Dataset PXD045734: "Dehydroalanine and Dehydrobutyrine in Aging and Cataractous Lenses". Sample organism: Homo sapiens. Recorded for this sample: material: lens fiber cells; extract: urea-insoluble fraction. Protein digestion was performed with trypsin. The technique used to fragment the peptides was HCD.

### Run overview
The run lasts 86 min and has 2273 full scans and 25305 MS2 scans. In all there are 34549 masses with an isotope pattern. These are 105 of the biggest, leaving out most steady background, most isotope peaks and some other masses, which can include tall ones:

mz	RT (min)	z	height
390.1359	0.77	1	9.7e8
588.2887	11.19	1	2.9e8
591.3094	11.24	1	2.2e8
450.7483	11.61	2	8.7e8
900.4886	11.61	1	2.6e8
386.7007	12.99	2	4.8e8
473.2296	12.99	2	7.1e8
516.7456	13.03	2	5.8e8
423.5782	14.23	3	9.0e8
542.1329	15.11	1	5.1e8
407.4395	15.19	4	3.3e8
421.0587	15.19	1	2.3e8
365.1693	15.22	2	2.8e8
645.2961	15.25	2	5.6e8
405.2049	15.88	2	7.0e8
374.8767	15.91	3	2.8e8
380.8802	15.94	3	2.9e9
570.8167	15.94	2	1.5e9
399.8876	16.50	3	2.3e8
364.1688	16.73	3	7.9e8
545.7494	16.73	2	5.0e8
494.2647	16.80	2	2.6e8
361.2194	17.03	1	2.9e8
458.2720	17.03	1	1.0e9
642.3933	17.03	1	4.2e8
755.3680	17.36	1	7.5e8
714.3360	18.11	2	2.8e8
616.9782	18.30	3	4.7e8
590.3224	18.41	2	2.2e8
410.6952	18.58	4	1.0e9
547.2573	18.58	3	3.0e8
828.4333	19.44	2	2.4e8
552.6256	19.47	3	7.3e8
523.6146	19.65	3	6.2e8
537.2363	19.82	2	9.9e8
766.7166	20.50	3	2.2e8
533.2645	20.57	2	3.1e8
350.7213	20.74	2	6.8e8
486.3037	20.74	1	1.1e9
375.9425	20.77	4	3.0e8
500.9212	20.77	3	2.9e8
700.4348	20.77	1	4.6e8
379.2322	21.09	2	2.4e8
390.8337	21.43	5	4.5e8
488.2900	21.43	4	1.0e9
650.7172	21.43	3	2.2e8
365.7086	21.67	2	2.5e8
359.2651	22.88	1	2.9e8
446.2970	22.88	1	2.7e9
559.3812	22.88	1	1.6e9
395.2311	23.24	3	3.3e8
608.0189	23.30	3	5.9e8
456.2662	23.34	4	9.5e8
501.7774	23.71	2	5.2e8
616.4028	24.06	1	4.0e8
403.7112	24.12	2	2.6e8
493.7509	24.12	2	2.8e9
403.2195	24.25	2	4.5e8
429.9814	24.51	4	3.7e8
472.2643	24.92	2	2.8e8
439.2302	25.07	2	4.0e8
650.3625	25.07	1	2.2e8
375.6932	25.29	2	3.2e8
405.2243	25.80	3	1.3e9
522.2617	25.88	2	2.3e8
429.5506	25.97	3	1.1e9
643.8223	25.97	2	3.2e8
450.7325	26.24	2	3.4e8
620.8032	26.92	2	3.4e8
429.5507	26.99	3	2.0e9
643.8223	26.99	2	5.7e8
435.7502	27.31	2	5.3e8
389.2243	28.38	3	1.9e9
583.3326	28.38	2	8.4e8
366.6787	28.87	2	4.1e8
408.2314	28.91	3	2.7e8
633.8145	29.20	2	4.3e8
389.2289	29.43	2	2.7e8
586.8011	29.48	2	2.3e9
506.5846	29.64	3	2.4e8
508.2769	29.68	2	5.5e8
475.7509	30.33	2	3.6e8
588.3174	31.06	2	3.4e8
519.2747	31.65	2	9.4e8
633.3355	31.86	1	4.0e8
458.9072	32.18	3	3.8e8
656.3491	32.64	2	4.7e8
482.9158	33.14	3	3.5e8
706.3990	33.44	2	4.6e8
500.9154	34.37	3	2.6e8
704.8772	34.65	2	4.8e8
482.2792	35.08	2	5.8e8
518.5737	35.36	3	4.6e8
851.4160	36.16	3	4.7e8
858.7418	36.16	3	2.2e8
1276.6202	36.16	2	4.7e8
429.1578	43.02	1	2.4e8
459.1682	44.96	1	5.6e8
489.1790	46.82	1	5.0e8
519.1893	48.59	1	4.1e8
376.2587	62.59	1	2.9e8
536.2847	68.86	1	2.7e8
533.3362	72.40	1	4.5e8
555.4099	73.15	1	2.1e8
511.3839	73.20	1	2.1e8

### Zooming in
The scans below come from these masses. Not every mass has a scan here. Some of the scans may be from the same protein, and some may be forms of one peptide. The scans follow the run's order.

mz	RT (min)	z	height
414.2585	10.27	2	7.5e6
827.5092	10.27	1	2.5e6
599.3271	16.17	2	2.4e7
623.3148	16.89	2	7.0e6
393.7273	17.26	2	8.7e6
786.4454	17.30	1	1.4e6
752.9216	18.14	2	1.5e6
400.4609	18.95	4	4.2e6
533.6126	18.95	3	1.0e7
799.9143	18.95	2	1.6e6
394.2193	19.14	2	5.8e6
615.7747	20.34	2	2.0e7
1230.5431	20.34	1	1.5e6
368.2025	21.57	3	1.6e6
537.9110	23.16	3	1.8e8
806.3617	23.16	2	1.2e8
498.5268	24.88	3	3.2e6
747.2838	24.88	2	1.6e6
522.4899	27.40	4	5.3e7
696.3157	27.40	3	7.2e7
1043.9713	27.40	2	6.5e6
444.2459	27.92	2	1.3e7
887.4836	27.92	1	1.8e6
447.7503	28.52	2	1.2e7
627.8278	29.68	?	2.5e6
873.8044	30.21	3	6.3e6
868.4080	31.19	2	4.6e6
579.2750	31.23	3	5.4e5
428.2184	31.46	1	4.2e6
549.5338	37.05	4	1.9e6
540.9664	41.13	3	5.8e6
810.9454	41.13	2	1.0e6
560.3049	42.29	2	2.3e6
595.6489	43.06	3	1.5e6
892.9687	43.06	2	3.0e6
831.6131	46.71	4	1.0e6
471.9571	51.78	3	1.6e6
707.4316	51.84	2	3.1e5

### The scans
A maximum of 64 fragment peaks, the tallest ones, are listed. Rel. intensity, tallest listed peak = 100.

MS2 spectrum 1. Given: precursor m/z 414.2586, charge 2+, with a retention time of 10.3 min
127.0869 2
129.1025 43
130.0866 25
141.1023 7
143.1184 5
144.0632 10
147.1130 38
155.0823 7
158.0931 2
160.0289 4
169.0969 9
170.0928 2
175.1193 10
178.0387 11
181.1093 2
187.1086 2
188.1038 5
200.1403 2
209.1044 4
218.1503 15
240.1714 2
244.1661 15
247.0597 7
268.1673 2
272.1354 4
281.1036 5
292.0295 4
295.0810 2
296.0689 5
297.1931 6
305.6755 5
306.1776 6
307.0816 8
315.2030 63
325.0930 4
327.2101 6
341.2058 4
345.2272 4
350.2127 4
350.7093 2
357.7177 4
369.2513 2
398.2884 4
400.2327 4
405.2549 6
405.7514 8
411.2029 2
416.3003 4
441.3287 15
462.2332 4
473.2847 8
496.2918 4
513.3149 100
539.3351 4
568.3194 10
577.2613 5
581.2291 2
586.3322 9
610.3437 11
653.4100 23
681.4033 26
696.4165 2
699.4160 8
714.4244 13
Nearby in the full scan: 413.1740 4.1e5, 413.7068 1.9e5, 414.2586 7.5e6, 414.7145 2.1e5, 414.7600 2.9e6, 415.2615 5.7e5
Peak annotations:
y1	147.1130
y2	218.1503
y3	315.2030
y5	586.3322
y6	714.4244
y6++	357.7177
b3	398.2884
b4	513.3149
b6	681.4033
b6++	341.2058
y1-H2O	129.1025
y1-NH3	130.0866
y2-H2O	200.1403
y3-H2O	297.1931
y5-H2O	568.3194
y6-H2O	696.4165
b4-NH3	496.2918
a6	653.4100
parent-H2O++	405.2549
internal PA-CO	141.1023
internal PA	169.0969
internal RD	272.1354
internal KRD	400.2327
ID: IKRDPAK
Certainty: almost certain, 99%
From: Glycogen phosphorylase, brain form (PYGB, P11216)

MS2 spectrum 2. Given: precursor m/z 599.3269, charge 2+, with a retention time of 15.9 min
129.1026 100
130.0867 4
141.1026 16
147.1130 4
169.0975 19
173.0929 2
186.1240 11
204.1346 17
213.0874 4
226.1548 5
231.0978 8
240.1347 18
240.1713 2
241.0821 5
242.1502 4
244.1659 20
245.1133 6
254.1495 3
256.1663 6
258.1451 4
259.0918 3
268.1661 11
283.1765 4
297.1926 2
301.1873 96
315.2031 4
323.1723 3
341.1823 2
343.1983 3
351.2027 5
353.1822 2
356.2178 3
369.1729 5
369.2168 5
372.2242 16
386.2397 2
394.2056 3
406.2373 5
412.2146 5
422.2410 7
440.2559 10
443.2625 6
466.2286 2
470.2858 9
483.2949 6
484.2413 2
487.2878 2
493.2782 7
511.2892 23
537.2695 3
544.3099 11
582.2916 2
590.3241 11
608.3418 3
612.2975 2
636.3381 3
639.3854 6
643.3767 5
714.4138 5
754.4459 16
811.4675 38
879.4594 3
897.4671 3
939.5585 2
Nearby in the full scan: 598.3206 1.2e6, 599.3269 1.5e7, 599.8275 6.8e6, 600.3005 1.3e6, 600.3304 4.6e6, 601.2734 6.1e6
Peak annotations:
y1	147.1130
y2	204.1346
y3	301.1873
b2	258.1451
b3	386.2397
b4	483.2949
b8	897.4671
y1-H2O	129.1026
y1-NH3	130.0867
y2-H2O	186.1240
y3-H2O	283.1765
b2-H2O	240.1347
b3-NH3	369.2168
b8-H2O	879.4594
parent-H2O++	590.3241
internal VPG	254.1495
internal KPA	297.1926
ID: KQ(deam)KPAQ(deam)DVPGK
Certainty: almost certain, 98%
From: Isoform 2 of DnaJ homolog subfamily C member 21 (DNAJC21, Q5F1R6-2)

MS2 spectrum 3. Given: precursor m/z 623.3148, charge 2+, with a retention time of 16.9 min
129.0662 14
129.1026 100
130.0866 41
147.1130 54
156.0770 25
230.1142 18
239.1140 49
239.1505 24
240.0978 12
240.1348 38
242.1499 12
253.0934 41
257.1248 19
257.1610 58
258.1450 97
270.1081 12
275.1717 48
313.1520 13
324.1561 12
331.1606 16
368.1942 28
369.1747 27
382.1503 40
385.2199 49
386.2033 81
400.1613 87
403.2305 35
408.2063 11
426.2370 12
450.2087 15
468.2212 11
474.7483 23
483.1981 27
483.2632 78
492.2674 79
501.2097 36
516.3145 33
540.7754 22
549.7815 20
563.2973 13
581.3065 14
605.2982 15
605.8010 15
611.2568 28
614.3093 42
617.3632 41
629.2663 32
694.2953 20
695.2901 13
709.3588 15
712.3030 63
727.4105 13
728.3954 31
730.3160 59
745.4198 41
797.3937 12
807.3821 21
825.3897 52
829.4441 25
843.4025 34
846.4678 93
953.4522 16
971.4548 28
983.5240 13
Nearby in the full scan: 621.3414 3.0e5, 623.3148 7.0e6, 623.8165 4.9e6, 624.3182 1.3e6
Peak annotations:
y1	147.1130
y2	275.1717
y3	403.2305
y4	516.3145
y5	617.3632
y6	745.4198
y7	846.4678
y8	983.5240
y8++	492.2674
y9++	549.7815
b3	400.1613
b4	501.2097
b5	629.2663
b6	730.3160
b7	843.4025
b8	971.4548
y1-H2O	129.1026
y1-NH3	130.0866
y2-H2O	257.1610
y2-NH3	258.1450
y3-H2O	385.2199
y3-NH3	386.2033
y6-H2O	727.4105
y6-NH3	728.3954
y7-NH3	829.4441
y8-H2O++	483.2632
y9-H2O++	540.7754
b3-H2O	382.1503
b4-H2O	483.1981
b5-H2O	611.2568
b6-H2O	712.3030
b7-H2O	825.3897
b8-H2O	953.4522
parent-H2O++	614.3093
internal TQ	230.1142
internal HT	239.1140
internal IQ	242.1499
internal N(deam)H	253.0934
internal QQ	257.1248
internal TQT-H2O	313.1520
internal TQT	331.1606
internal HTQT	468.2212
ID: FN(deam)HTQTIQQK
Certainty: almost certain, 99%
From: Neuronal cell adhesion molecule (NRCAM, Q92823)

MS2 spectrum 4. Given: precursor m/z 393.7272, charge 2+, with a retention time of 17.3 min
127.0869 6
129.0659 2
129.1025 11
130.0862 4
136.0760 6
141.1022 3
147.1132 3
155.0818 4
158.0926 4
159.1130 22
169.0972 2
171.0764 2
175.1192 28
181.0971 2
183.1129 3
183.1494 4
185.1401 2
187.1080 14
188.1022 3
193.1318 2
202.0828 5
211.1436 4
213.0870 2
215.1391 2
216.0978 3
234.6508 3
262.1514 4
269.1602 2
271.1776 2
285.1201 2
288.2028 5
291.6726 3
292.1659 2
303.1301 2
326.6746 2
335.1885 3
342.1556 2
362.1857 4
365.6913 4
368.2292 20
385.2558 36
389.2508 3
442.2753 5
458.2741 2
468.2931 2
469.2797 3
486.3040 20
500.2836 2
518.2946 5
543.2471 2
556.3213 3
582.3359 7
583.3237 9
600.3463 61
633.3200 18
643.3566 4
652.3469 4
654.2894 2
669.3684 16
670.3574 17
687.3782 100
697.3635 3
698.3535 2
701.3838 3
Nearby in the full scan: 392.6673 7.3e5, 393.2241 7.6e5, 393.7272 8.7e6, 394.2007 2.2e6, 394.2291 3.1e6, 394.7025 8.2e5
Peak annotations:
y1	175.1192
y2	288.2028
y3	385.2558
y4	486.3040
y5	600.3463
y6	687.3782
b2	187.1080
y1-NH3	158.0926
y2-NH3	271.1776
y3-NH3	368.2292
y4-H2O	468.2931
y4-NH3	469.2797
y4-H2O++	234.6508
y5-H2O	582.3359
y5-NH3	583.3237
y5-H2O++	291.6726
y5-NH3++	292.1659
y6-H2O	669.3684
y6-NH3	670.3574
y6-H2O++	335.1885
b2-H2O	169.0972
a2	159.1130
internal PL-CO	183.1494
internal NT-CO	188.1022
internal SN	202.0828
internal PL	211.1436
internal NT	216.0978
internal SNT-H2O	285.1201
internal SNT	303.1301
ID: VSNTPLR
Certainty: almost certain, 99%
From: Paralemmin-1 (PALM, O75781)

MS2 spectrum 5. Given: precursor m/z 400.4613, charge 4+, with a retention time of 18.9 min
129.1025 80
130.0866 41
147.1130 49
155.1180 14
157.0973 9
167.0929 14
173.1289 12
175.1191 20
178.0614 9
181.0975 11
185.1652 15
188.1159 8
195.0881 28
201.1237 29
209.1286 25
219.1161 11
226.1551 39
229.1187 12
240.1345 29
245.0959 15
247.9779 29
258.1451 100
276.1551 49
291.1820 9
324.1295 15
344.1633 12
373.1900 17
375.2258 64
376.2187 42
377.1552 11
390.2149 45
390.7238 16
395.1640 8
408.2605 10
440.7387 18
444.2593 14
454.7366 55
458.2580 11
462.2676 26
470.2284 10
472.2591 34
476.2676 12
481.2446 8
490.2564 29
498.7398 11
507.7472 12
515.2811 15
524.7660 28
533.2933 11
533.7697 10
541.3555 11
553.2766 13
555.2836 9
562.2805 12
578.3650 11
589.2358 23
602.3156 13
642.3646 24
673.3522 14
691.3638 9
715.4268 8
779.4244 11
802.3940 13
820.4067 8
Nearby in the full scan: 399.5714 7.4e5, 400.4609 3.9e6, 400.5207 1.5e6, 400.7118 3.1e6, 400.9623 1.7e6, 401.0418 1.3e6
Peak annotations:
y1	147.1130
y2	276.1551
y3	375.2258
y3++	188.1159
y4	476.2676
y5	533.2933
y7	691.3638
y8	820.4067
y10++	507.7472
b2	226.1551
b3	373.1900
b4	472.2591
b6	642.3646
b7	779.4244
b7++	390.2149
b8++	454.7366
b9++	490.2564
b10++	533.7697
b11++	562.2805
y1-H2O	129.1025
y1-NH3	130.0866
y2-H2O	258.1451
y4-H2O	458.2580
y5-H2O	515.2811
y6-H2O	602.3156
y7-H2O	673.3522
y8-H2O	802.3940
y9-H2O++	470.2284
y10-H2O++	498.7398
y11-H2O++	555.2836
b2-NH3	209.1286
b4-CH4SO	408.2605
b6-CH4SO	578.3650
b7-CH4SO	715.4268
b9-H2O++	481.2446
b10-H2O++	524.7660
b11-H2O++	553.2766
internal GH-CO	167.0929
internal TV-CO	173.1289
internal GH	195.0881
internal TV	201.1237
internal VE	229.1187
internal PM(ox)	245.0959
internal GHE	324.1295
internal PM(ox)V	344.1633
ID: KPM(ox)VLGHEASGTVEK
Certainty: almost certain, 98%
From: Sorbitol dehydrogenase (SORD, Q00796)

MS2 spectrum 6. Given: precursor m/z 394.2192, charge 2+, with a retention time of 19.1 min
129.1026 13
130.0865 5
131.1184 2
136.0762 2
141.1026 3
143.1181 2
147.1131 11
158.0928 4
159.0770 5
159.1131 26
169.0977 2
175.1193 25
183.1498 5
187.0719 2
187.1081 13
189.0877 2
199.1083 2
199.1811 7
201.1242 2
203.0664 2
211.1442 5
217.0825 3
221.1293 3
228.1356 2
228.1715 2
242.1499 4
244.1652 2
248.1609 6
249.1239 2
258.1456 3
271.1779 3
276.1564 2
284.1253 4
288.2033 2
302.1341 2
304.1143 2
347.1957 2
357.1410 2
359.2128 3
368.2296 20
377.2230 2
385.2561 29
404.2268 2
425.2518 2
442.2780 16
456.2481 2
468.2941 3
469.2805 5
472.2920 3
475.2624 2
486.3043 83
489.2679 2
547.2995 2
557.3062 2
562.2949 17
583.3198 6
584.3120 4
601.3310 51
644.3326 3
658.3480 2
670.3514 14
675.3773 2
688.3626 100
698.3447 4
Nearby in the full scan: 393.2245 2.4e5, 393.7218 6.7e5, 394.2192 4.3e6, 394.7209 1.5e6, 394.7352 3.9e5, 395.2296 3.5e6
Against scan 4, the neutral mass is about 0.98 Da heavier. Shared peaks include scan 4's b2, y1, y2, y3 and y4. Moved by the same mass: that scan's y5 to 601.3310, y6 to 688.3626.
Peak annotations:
y1	175.1193
y2	288.2033
y3	385.2561
y4	486.3043
y5	601.3310
y6	688.3626
b2	187.1081
b3	302.1341
y1-NH3	158.0928
y2-NH3	271.1779
y3-NH3	368.2296
y4-H2O	468.2941
y4-NH3	469.2805
y5-H2O	583.3198
y6-H2O	670.3514
b2-H2O	169.0977
b3-H2O	284.1253
a2	159.1131
internal PL-CO	183.1498
internal N(deam)T-CO	189.0877
internal TP	199.1083
internal SN(deam)	203.0664
internal PL	211.1442
internal N(deam)T	217.0825
internal SN(deam)T	304.1143
ID: VSN(deam)TPLR
Certainty: almost certain, 99%
From: Paralemmin-1 (PALM, O75781)

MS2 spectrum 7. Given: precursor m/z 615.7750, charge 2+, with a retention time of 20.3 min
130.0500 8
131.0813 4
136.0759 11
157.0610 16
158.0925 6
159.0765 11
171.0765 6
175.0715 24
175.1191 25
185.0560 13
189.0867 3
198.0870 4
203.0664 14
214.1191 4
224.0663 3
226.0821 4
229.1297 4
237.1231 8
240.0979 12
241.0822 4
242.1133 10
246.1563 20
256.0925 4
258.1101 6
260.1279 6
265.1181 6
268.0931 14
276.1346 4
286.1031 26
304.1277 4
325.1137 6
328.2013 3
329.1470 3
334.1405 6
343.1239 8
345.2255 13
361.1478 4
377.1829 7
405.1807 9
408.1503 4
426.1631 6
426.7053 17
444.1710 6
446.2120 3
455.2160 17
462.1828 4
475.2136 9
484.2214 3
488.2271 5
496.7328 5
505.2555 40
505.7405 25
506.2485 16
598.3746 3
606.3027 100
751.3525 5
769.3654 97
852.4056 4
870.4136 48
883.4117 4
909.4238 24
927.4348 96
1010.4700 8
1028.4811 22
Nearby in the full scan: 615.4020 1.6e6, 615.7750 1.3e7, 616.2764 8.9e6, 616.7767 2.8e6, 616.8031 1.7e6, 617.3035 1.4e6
Peak annotations:
y1	175.1191
y2	246.1563
y3	345.2255
y4	505.2555
y5	606.3027
y6	769.3654
y7	870.4136
y8	927.4348
y9	1028.4811
b2	203.0664
b5	462.1828
y1-NH3	158.0925
y2-NH3	229.1297
y3-NH3	328.2013
y4-NH3	488.2271
y6-H2O	751.3525
y7-H2O	852.4056
y7-H2O++	426.7053
y8-H2O	909.4238
y8-H2O++	455.2160
y9-H2O	1010.4700
y9-H2O++	505.7405
b2-H2O	185.0560
b3-H2O	286.1031
b4-H2O	343.1239
b5-H2O	444.1710
a2	175.0715
internal TG-CO	131.0813
internal TG	159.0765
internal ST-H2O	171.0765
internal ST	189.0867
internal TY-CO	237.1231
internal TY	265.1181
Imm-Y	136.0759
ID: DSTGTYTC(cam)VAR
Certainty: almost certain, 99%
From: Neuronal cell adhesion molecule (NRCAM, Q92823)

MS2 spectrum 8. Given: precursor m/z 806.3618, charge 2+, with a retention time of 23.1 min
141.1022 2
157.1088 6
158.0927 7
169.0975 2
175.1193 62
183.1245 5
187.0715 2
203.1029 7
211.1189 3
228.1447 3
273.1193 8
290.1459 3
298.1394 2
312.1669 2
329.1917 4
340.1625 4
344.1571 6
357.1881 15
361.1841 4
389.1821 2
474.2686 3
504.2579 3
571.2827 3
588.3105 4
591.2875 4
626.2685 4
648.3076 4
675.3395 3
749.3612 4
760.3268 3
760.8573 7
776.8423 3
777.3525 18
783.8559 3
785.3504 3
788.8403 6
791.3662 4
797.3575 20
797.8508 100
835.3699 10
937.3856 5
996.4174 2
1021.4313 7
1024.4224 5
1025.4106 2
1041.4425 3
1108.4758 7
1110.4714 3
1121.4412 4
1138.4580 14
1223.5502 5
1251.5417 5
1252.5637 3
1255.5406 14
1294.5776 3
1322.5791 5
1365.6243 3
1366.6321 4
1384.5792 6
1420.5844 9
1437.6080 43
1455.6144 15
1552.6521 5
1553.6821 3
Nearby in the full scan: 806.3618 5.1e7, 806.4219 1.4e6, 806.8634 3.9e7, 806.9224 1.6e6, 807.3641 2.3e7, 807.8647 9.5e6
Peak annotations:
y1	175.1193
y2	290.1459
y3	361.1841
y4	474.2686
y5	588.3105
y6	675.3395
y7	835.3699
y9	1021.4313
y10	1108.4758
y11	1255.5406
y12	1384.5792
y13	1455.6144
b2	228.1447
b3	357.1881
b4	504.2579
b5	591.2875
b6	648.3076
b7	777.3525
b7++	389.1821
b8	937.3856
b9	1024.4224
b10	1138.4580
b11	1251.5417
b11++	626.2685
b12	1322.5791
b13	1437.6080
y1-H2O	157.1088
y1-NH3	158.0927
y2-NH3	273.1193
y3-NH3	344.1571
y5-NH3	571.2827
b2-NH3	211.1189
b3-NH3	340.1625
b7-NH3	760.3268
b10-NH3	1121.4412
b13-NH3	1420.5844
a3	329.1917
a7	749.3612
a9	996.4174
a11	1223.5502
a12	1294.5776
parent-H2O++	797.3575
parent-NH3++	797.8508
internal GE	187.0715
ID: RAEFSGEC(cam)SNLADR
Certainty: almost certain, 99%
From: Beta-crystallin B1 (CRYBB1, P53674)

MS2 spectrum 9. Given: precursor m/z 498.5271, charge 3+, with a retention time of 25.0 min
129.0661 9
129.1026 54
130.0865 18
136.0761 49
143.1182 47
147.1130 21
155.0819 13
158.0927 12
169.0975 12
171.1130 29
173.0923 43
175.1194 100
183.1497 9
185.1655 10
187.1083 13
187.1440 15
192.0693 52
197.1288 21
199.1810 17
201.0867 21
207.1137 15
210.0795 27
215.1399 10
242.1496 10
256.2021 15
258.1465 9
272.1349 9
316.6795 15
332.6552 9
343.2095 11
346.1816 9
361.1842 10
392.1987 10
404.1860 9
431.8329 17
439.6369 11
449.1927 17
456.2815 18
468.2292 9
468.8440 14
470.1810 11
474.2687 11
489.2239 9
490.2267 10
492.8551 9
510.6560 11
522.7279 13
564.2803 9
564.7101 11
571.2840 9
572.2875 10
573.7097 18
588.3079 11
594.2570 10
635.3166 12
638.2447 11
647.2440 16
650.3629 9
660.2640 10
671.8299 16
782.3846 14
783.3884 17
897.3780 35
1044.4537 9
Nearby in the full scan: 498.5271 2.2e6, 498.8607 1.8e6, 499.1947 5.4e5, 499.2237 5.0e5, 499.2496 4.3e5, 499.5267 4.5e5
Against scan 8, this peptide measures about 118.15 Da lighter. Shared peaks include scan 8's y1, y3, y4 and y5.
Peak annotations:
y1	175.1194
y3	361.1842
y4	474.2687
y5	588.3079
y10++	573.7097
y11++	647.2440
y11+++	431.8329
b2	201.0867
y1-NH3	158.0927
y2-H2O	272.1349
y5-NH3	571.2840
y10-H2O++	564.7101
y11-H2O++	638.2447
a2	173.0923
parent-NH3+++	492.8551
ID: AEFSGEC(cam)SNLADR with a calcium ion in place of two protons (+37.947 Da); the site is not settled
Certainty: highly likely, 90%
From: Beta-crystallin B1 (CRYBB1, P53674)

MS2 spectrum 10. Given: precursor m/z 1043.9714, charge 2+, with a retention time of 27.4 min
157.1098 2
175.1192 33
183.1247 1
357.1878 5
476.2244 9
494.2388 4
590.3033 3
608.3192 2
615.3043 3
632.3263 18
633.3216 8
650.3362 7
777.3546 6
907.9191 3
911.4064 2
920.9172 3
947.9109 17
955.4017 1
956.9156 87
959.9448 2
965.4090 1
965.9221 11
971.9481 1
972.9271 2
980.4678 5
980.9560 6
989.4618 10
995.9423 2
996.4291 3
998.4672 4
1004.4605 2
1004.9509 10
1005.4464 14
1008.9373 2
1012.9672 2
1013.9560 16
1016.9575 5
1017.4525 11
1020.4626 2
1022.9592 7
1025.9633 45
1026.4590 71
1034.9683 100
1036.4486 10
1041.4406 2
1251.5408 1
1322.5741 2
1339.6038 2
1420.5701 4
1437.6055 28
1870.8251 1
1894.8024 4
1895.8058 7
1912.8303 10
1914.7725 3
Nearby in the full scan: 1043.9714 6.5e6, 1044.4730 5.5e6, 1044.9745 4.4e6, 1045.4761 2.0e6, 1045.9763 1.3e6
Against scan 8, this peptide measures about 475.22 Da heavier. Recurring here: that scan's b3, b7, b11, b12, b13 and y1.
Peak annotations:
y1	175.1192
y4	494.2388
y5	650.3362
y17++	965.9221
b3	357.1878
b7	777.3546
b11	1251.5408
b12	1322.5741
b13	1437.6055
b17	1912.8303
b17++	956.9156
y1-H2O	157.1098
y4-H2O	476.2244
y5-H2O	632.3263
b13-NH3	1420.5701
b17-H2O	1894.8024
b17-NH3	1895.8058
b17-H2O++	947.9109
parent-H2O++	1034.9683
ID: RAEFSGEC(cam)SNLADRGFDR
Certainty: highly likely, 90%
From: Beta-crystallin B1 (CRYBB1, P53674)

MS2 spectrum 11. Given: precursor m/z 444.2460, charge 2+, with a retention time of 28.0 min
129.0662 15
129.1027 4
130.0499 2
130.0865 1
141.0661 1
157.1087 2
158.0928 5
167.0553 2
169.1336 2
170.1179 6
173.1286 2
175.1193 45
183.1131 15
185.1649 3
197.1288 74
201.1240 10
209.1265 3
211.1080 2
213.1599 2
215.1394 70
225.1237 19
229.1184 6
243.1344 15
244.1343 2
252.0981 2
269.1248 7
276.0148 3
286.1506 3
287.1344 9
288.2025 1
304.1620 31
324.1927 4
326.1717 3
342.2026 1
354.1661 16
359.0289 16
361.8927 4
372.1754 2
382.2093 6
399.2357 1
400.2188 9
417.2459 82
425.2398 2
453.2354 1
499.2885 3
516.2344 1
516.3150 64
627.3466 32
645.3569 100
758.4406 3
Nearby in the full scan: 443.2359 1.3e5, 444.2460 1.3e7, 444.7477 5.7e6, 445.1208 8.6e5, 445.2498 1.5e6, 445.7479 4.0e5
Peak annotations:
y1	175.1193
y2	304.1620
y3	417.2459
y4	516.3150
y5	645.3569
y6	758.4406
b2	243.1344
b3	372.1754
y1-H2O	157.1087
y1-NH3	158.0928
y2-H2O	286.1506
y2-NH3	287.1344
y3-H2O	399.2357
y3-NH3	400.2188
y4-NH3	499.2885
y5-H2O	627.3466
b2-H2O	225.1237
b3-H2O	354.1661
b4-H2O	453.2354
a2	215.1394
internal VL-CO	185.1649
internal EV-CO	201.1240
internal EV-H2O	211.1080
internal VL	213.1599
internal EV	229.1184
internal IEV-H2O	324.1927
internal IEV	342.2026
ID: EIEVLER
Certainty: highly likely, 95%
From: Paralemmin-1 (PALM, O75781) (or a close relative)

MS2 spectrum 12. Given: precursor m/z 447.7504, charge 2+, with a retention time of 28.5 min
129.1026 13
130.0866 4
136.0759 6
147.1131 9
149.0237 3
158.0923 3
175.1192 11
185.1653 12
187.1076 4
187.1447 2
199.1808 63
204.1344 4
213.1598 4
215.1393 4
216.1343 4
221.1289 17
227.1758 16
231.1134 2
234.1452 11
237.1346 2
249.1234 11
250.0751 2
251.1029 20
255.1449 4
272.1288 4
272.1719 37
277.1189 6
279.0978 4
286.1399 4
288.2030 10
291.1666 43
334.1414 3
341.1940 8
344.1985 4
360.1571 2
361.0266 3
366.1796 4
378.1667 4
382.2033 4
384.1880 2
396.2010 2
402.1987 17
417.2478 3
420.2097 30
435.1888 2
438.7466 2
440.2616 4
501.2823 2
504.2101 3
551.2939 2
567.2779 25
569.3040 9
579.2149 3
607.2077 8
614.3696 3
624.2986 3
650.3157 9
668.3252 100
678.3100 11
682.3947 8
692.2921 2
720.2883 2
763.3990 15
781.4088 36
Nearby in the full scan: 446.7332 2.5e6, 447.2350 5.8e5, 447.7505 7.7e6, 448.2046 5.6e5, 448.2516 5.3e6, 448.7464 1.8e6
Peak annotations:
y1	147.1131
y2	234.1452
y3	291.1666
y4	420.2097
y5	567.2779
y6	668.3252
y7	781.4088
b2	227.1758
y1-H2O	129.1026
y1-NH3	130.0866
y2-H2O	216.1343
y4-H2O	402.1987
y6-H2O	650.3157
y7-H2O	763.3990
y7-H2O++	382.2033
a2	199.1808
parent-H2O++	438.7466
internal LT-CO	187.1447
internal LT	215.1393
internal TF-CO	221.1289
internal TF-H2O	231.1134
internal TF	249.1234
internal FQ(deam)	277.1189
internal FQ(deam)G	334.1414
internal TFQ(deam)-H2O	360.1571
internal TFQ(deam)	378.1667
internal TFQ(deam)G	435.1888
ID: ILTFQ(deam)GSK
Certainty: almost certain, 99%
From: Neuronal cell adhesion molecule (NRCAM, Q92823)

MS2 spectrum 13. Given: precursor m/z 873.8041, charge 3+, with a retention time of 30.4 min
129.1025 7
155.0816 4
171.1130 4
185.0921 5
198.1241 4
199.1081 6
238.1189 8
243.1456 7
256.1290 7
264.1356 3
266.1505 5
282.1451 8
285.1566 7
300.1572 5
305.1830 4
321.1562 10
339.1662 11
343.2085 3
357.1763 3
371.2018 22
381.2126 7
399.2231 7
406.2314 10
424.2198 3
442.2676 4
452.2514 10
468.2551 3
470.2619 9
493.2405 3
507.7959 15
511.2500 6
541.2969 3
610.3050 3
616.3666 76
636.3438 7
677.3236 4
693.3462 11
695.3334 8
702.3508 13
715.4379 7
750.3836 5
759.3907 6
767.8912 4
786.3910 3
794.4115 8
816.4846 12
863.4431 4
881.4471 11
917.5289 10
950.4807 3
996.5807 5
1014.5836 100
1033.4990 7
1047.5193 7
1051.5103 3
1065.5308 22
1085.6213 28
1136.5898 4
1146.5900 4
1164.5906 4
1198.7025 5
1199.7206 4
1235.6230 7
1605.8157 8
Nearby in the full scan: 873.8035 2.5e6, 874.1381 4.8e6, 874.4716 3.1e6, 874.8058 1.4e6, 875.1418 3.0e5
Peak annotations:
y3	305.1830
y4	406.2314
y6	616.3666
y7	715.4379
y8	816.4846
y9	917.5289
y10	1014.5836
y10++	507.7959
y11	1085.6213
y12	1198.7025
b2	243.1456
b4	371.2018
b5	468.2551
b7	636.3438
b9	794.4115
b10	881.4471
b12	1065.5308
b14++	610.3050
b17++	767.8912
b18	1605.8157
y1-H2O	129.1025
y10-H2O	996.5807
b10-H2O	863.4431
b12-H2O	1047.5193
b16-H2O++	702.3508
b17-NH3++	759.3907
a4	343.2085
internal PG	155.0816
internal PT-CO	171.1130
internal SP	185.0921
internal PT	199.1081
internal PGT-H2O	238.1189
internal PGT	256.1290
internal PSP-H2O	264.1356
internal APP	266.1505
internal PSP	282.1451
internal PTT	300.1572
internal PSPG	339.1662
internal PGTT	357.1763
internal PTTV	399.2231
internal PPAGT	424.2198
internal PGTTL	470.2619
internal PPAGTS	511.2500
internal PGTTLA	541.2969
ID: (cam)-GKGAPPAGTSPSPGTTLAPTTVPITSAK
Certainty: about even, 55%
Competing matches: GK(cam)GAPPAGTSPSPGTTLAPTTVPITSAK (less likely, 15%)
The site of the modification is ambiguous.
From: Beta-crystallin B1 (CRYBB1, P53674), if the peptide is right

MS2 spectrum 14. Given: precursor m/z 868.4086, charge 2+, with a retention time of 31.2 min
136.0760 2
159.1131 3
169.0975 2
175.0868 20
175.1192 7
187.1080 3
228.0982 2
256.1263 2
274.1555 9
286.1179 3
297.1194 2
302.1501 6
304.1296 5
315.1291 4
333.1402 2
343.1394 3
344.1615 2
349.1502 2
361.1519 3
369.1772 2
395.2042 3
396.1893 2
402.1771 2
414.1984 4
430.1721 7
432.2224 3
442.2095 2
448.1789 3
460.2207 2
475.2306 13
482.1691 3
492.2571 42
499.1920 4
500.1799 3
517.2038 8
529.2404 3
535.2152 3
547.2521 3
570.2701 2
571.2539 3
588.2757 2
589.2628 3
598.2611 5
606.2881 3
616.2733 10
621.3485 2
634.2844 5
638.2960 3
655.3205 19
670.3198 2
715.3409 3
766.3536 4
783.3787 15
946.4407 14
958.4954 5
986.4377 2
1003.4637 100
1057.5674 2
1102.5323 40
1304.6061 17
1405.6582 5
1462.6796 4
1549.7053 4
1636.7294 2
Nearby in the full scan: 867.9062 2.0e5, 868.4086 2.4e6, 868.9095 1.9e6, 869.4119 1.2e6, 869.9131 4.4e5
Peak annotations:
y1	175.1192
y3	395.2042
y4	492.2571
y5	655.3205
y6	783.3787
y7	946.4407
y8	1003.4637
y9	1102.5323
y10	1304.6061
y11	1405.6582
y12	1462.6796
y13	1549.7053
y14	1636.7294
b2	187.1080
b6	634.2844
y4-NH3	475.2306
y5-NH3	638.2960
y6-NH3	766.3536
y8-NH3	986.4377
b2-H2O	169.0975
b3-H2O	256.1263
b5-H2O	414.1984
b6-H2O	616.2733
b7-H2O	715.3409
a2	159.1131
a6	606.2881
internal W(ox)V-CO	274.1555
internal TW(ox)-H2O	286.1179
internal W(ox)V	302.1501
internal TW(ox)	304.1296
internal SSGT	333.1402
internal GTW(ox)-H2O	343.1394
internal GYQ	349.1502
internal GTW(ox)	361.1519
internal GTW(ox)V	460.2207
Imm-Y	136.0760
ID: VSSGTW(ox)VGYQYPGYR
Certainty: highly likely, 90%
From: Beta-crystallin B1 (CRYBB1, P53674)

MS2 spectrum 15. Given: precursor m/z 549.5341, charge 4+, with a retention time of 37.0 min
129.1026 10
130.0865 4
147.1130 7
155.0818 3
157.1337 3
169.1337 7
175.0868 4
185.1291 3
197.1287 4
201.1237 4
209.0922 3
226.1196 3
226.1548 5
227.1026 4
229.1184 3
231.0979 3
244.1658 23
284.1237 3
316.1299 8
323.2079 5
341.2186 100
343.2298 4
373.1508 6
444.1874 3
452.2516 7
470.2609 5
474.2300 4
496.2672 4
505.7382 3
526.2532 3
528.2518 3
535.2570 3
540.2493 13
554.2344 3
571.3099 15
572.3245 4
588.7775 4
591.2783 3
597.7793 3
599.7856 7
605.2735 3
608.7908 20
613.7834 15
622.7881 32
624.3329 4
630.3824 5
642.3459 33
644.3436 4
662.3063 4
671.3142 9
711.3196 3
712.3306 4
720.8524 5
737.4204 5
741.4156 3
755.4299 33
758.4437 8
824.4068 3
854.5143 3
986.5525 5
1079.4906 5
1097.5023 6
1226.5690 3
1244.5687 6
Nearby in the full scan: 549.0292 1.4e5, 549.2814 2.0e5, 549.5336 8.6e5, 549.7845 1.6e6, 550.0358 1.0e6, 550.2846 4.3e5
Peak annotations:
y1	147.1130
y2	244.1658
y3	341.2186
y4	470.2609
y5	571.3099
y6	642.3459
y7	755.4299
b5	711.3196
b6	824.4068
b8++	505.7382
b9	1097.5023
b10	1244.5687
b10++	622.7881
b11++	671.3142
b12++	720.8524
y1-H2O	129.1026
y1-NH3	130.0865
y2-H2O	226.1548
y3-H2O	323.2079
y4-H2O	452.2516
y6-H2O	624.3329
y7-H2O	737.4204
b2-H2O	226.1196
b2-NH3	227.1026
b9-H2O	1079.4906
b9-H2O++	540.2493
b10-H2O	1226.5690
b10-H2O++	613.7834
b11-H2O++	662.3063
b12-NH3++	712.3306
internal LA-CO	157.1337
internal PV-CO	169.1337
internal LA	185.1291
internal PV	197.1287
internal TE	231.0979
ID: DKQW(ox)HLEGSFPVLATEPPK
Certainty: about even, 40%
Competing matches: DKQWH(ox)LEGSFPVLATEPPK (less likely, 30%)
The site of the modification is ambiguous.
From: Beta-crystallin B1 (CRYBB1, P53674), if the peptide is right

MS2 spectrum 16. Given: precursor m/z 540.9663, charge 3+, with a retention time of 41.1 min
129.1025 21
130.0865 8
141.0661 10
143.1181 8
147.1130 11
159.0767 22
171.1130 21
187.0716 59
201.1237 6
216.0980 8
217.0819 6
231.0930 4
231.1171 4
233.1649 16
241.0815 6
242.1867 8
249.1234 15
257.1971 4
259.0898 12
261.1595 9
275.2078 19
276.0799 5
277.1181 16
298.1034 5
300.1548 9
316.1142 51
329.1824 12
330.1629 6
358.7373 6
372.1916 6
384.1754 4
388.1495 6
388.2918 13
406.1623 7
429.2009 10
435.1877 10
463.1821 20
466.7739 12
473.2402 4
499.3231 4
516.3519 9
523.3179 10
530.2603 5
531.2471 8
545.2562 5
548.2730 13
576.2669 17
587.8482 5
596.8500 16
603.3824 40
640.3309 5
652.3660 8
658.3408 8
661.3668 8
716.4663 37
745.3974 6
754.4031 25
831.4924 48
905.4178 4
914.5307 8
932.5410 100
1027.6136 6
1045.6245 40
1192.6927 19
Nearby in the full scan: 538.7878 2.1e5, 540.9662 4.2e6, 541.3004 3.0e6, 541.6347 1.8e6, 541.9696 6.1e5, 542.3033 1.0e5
Peak annotations:
y1	147.1130
y2	275.2078
y3	388.2918
y4	516.3519
y5	603.3824
y6	716.4663
y6++	358.7373
y7	831.4924
y8	932.5410
y8++	466.7739
y9	1045.6245
y9++	523.3179
y10	1192.6927
y10++	596.8500
y11++	661.3668
y13++	754.4031
b2	171.1130
b3	300.1548
b4	429.2009
b5	576.2669
b8	905.4178
y1-H2O	129.1025
y1-NH3	130.0865
y2-H2O	257.1971
y4-NH3	499.3231
y8-H2O	914.5307
y9-H2O	1027.6136
y10-H2O++	587.8482
y11-H2O++	652.3660
y13-H2O++	745.3974
a2	143.1181
a5	548.2730
internal GE-CO	159.0767
internal GE	187.0716
internal LS	201.1237
internal SQ	216.0980
internal TD	217.0819
internal FL-CO	233.1649
internal LK	242.1867
internal EF-CO	249.1234
internal FL	261.1595
internal EF	277.1181
internal GEE-H2O	298.1034
internal GEE	316.1142
internal LSQ	329.1824
internal EEF-H2O	388.1495
internal EEF	406.1623
internal GEEF	463.1821
ID: IGEEFLTDLSQLKK
Certainty: almost certain, 99%
From: Glycogen phosphorylase, brain form (PYGB, P11216)

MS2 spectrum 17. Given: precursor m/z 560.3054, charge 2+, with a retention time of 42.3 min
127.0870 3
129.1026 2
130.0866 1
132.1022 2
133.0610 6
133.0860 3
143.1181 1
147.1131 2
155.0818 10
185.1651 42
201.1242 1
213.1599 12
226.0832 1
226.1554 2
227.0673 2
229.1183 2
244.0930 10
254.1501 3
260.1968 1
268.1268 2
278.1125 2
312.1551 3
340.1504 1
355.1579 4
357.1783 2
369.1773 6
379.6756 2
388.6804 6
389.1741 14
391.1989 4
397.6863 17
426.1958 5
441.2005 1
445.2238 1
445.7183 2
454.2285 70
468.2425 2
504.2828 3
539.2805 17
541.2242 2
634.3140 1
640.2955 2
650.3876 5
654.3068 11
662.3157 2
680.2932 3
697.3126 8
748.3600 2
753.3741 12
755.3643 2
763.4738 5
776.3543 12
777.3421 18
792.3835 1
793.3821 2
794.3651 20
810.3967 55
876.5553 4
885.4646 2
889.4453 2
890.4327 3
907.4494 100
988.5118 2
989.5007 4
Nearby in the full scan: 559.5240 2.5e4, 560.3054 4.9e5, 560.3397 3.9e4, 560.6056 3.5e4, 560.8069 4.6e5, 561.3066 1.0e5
Peak annotations: nothing assigned
ID: not identified

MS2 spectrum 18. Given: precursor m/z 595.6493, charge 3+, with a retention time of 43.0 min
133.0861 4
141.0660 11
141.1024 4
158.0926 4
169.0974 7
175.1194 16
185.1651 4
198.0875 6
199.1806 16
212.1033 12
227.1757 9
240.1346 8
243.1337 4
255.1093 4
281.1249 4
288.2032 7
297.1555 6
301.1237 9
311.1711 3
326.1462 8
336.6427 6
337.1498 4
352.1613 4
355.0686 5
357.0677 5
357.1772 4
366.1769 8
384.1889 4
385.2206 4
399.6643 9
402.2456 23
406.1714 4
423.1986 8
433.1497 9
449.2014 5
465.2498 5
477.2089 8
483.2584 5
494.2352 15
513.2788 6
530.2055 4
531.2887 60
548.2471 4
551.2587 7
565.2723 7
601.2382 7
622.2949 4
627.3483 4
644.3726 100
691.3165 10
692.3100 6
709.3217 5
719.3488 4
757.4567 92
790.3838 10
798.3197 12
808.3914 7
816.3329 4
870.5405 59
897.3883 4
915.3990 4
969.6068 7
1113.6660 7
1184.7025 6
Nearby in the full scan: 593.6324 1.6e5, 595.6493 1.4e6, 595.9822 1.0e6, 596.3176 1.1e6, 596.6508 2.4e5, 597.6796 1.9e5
Peak annotations:
y1	175.1194
y2	288.2032
y3	402.2456
y4	531.2887
y5	644.3726
y6	757.4567
y7	870.5405
y8	969.6068
y10	1113.6660
y11	1184.7025
b5	530.2055
b6	601.2382
b9	816.3329
b10	915.3990
y1-NH3	158.0926
y3-NH3	385.2206
y4-H2O	513.2788
y5-NH3	627.3483
b9-H2O	798.3197
b10-H2O	897.3883
internal IL-CO	199.1806
internal IL	227.1757
internal LE	243.1337
internal LEN	357.1772
ID: AC(cam)ANP(ox)AAGSVILLENLR
Certainty: less likely, 35%
From: Phosphoglycerate kinase 1 (PGK1, P00558), if the peptide is right

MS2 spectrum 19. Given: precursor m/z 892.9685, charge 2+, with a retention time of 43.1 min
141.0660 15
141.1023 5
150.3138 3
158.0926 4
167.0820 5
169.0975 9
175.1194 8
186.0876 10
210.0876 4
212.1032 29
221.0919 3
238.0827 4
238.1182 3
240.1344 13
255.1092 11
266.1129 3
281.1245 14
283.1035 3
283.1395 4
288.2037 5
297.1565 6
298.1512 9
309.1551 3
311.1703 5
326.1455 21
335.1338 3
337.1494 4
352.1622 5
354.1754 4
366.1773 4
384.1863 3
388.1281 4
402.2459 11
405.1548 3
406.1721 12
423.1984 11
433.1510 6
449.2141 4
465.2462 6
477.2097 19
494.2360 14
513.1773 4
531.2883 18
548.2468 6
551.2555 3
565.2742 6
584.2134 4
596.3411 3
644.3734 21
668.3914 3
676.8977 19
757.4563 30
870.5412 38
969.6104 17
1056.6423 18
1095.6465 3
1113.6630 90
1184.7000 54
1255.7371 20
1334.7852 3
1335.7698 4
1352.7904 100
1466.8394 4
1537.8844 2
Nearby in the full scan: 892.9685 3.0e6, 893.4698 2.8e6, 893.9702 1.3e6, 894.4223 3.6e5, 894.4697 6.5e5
Peak annotations: nothing assigned
ID: unidentified

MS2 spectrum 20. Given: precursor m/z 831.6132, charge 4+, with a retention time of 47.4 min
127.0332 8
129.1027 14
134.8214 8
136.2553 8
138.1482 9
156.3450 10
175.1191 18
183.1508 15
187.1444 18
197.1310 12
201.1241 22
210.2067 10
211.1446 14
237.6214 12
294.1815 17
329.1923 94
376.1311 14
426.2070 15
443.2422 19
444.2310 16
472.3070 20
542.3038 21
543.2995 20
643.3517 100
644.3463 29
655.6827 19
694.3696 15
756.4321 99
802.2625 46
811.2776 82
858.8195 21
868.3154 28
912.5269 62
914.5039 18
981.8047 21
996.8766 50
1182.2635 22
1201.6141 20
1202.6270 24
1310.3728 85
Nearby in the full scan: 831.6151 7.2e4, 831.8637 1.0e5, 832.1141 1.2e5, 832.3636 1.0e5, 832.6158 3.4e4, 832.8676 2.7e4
Peak annotations: nothing assigned
ID: no confident match

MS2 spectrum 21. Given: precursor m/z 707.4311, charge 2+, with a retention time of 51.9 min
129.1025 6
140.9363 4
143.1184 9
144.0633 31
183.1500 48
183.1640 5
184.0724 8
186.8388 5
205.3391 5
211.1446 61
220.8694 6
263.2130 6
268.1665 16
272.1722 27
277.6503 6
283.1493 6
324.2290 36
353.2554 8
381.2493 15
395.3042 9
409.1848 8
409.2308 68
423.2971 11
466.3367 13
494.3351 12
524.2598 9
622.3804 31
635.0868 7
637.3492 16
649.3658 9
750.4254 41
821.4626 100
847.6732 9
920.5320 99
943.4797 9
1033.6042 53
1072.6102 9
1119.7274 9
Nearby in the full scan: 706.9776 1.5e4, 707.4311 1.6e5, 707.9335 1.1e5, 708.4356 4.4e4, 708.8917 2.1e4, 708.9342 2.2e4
Peak annotations:
y2	272.1722
y3	409.2308
y4	524.2598
y5	637.3492
y6	750.4254
y7	821.4626
y8	920.5320
y11++	622.3804
b3	268.1665
b4	381.2493
b5	494.3351
a2	143.1184
a4	353.2554
a5	466.3367
internal LP-CO	183.1500
internal LP	211.1446
internal LPL	324.2290
internal PLLV	423.2971
ID: GLPLLVALLDHPR
Certainty: almost certain, 99%
From: Splicing regulator ARVCF (ARVCF, O00192)

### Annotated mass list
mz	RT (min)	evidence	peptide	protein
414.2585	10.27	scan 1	IKRDPAK	PYGB
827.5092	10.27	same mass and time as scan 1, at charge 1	IKRDPAK	PYGB
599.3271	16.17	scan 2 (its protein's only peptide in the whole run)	KQ(deam)KPAQ(deam)DVPGK	DNAJC21 (rests on one peptide)
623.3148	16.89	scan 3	FN(deam)HTQTIQQK	NRCAM
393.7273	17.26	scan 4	VSNTPLR	PALM
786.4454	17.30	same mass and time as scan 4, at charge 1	VSNTPLR	PALM
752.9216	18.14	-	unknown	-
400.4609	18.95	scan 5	KPM(ox)VLGHEASGTVEK	SORD
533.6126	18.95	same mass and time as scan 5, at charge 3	KPM(ox)VLGHEASGTVEK	SORD
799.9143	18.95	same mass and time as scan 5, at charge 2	KPM(ox)VLGHEASGTVEK	SORD
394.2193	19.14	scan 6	VSN(deam)TPLR	PALM
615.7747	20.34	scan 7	DSTGTYTC(cam)VAR	NRCAM
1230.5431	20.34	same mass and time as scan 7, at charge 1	DSTGTYTC(cam)VAR	NRCAM
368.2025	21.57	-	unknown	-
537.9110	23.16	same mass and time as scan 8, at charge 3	RAEFSGEC(cam)SNLADR	CRYBB1
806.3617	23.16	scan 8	RAEFSGEC(cam)SNLADR	CRYBB1
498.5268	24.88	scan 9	AEFSGEC(cam)SNLADR and a calcium ion in place of two protons (+37.947 Da), position not fixed by the fragments	CRYBB1
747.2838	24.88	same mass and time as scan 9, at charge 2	AEFSGEC(cam)SNLADR and a calcium ion in place of two protons (+37.947 Da), position not fixed by the fragments	CRYBB1
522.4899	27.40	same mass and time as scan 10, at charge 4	RAEFSGEC(cam)SNLADRGFDR	CRYBB1
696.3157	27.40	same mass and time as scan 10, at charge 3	RAEFSGEC(cam)SNLADRGFDR	CRYBB1
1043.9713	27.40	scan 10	RAEFSGEC(cam)SNLADRGFDR	CRYBB1
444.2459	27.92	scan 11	EIEVLER	PALM (or a close relative)
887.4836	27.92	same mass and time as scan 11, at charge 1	EIEVLER	PALM (or a close relative)
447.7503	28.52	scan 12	ILTFQ(deam)GSK	NRCAM
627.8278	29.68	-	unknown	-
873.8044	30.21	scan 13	(cam)-GKGAPPAGTSPSPGTTLAPTTVPITSAK (uncertain)	CRYBB1, if the peptide is right
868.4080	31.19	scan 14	VSSGTW(ox)VGYQYPGYR	CRYBB1
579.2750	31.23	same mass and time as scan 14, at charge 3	VSSGTW(ox)VGYQYPGYR	CRYBB1
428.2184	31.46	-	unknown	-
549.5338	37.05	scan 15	DKQW(ox)HLEGSFPVLATEPPK (only a guess)	CRYBB1, if the peptide is right
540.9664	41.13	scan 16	IGEEFLTDLSQLKK	PYGB
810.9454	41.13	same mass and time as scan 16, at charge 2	IGEEFLTDLSQLKK	PYGB
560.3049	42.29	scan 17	unknown	-
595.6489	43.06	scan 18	AC(cam)ANP(ox)AAGSVILLENLR (only a guess)	PGK1, if the peptide is right
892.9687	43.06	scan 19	unknown	-
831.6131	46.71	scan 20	unknown	-
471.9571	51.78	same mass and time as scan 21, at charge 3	GLPLLVALLDHPR	ARVCF
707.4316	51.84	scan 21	GLPLLVALLDHPR	ARVCF

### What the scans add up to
- Scans 1 and 16: 2 peptides of Glycogen phosphorylase, brain form (PYGB, P11216). These scans cover residues 508-521 and 591-597 of its 843 residues.
- Scans 3, 7 and 12: 3 peptides of Neuronal cell adhesion molecule (NRCAM, Q92823). These scans cover residues 222-231, 518-528 and 903-910 of its 1304 residues.
- Scans 4, 6 and 11: 2 peptides of Paralemmin-1 (PALM, O75781). These scans cover residues 94-100 and 151-157 of its 387 residues. 1 of the peptides could also come from a close relative.
- Scans 8, 9, 10 and 14: 4 peptides of Beta-crystallin B1 (CRYBB1, P53674). These scans cover residues 73-90 and 188-202 of its 252 residues. Scans 13 and 15 may belong here too.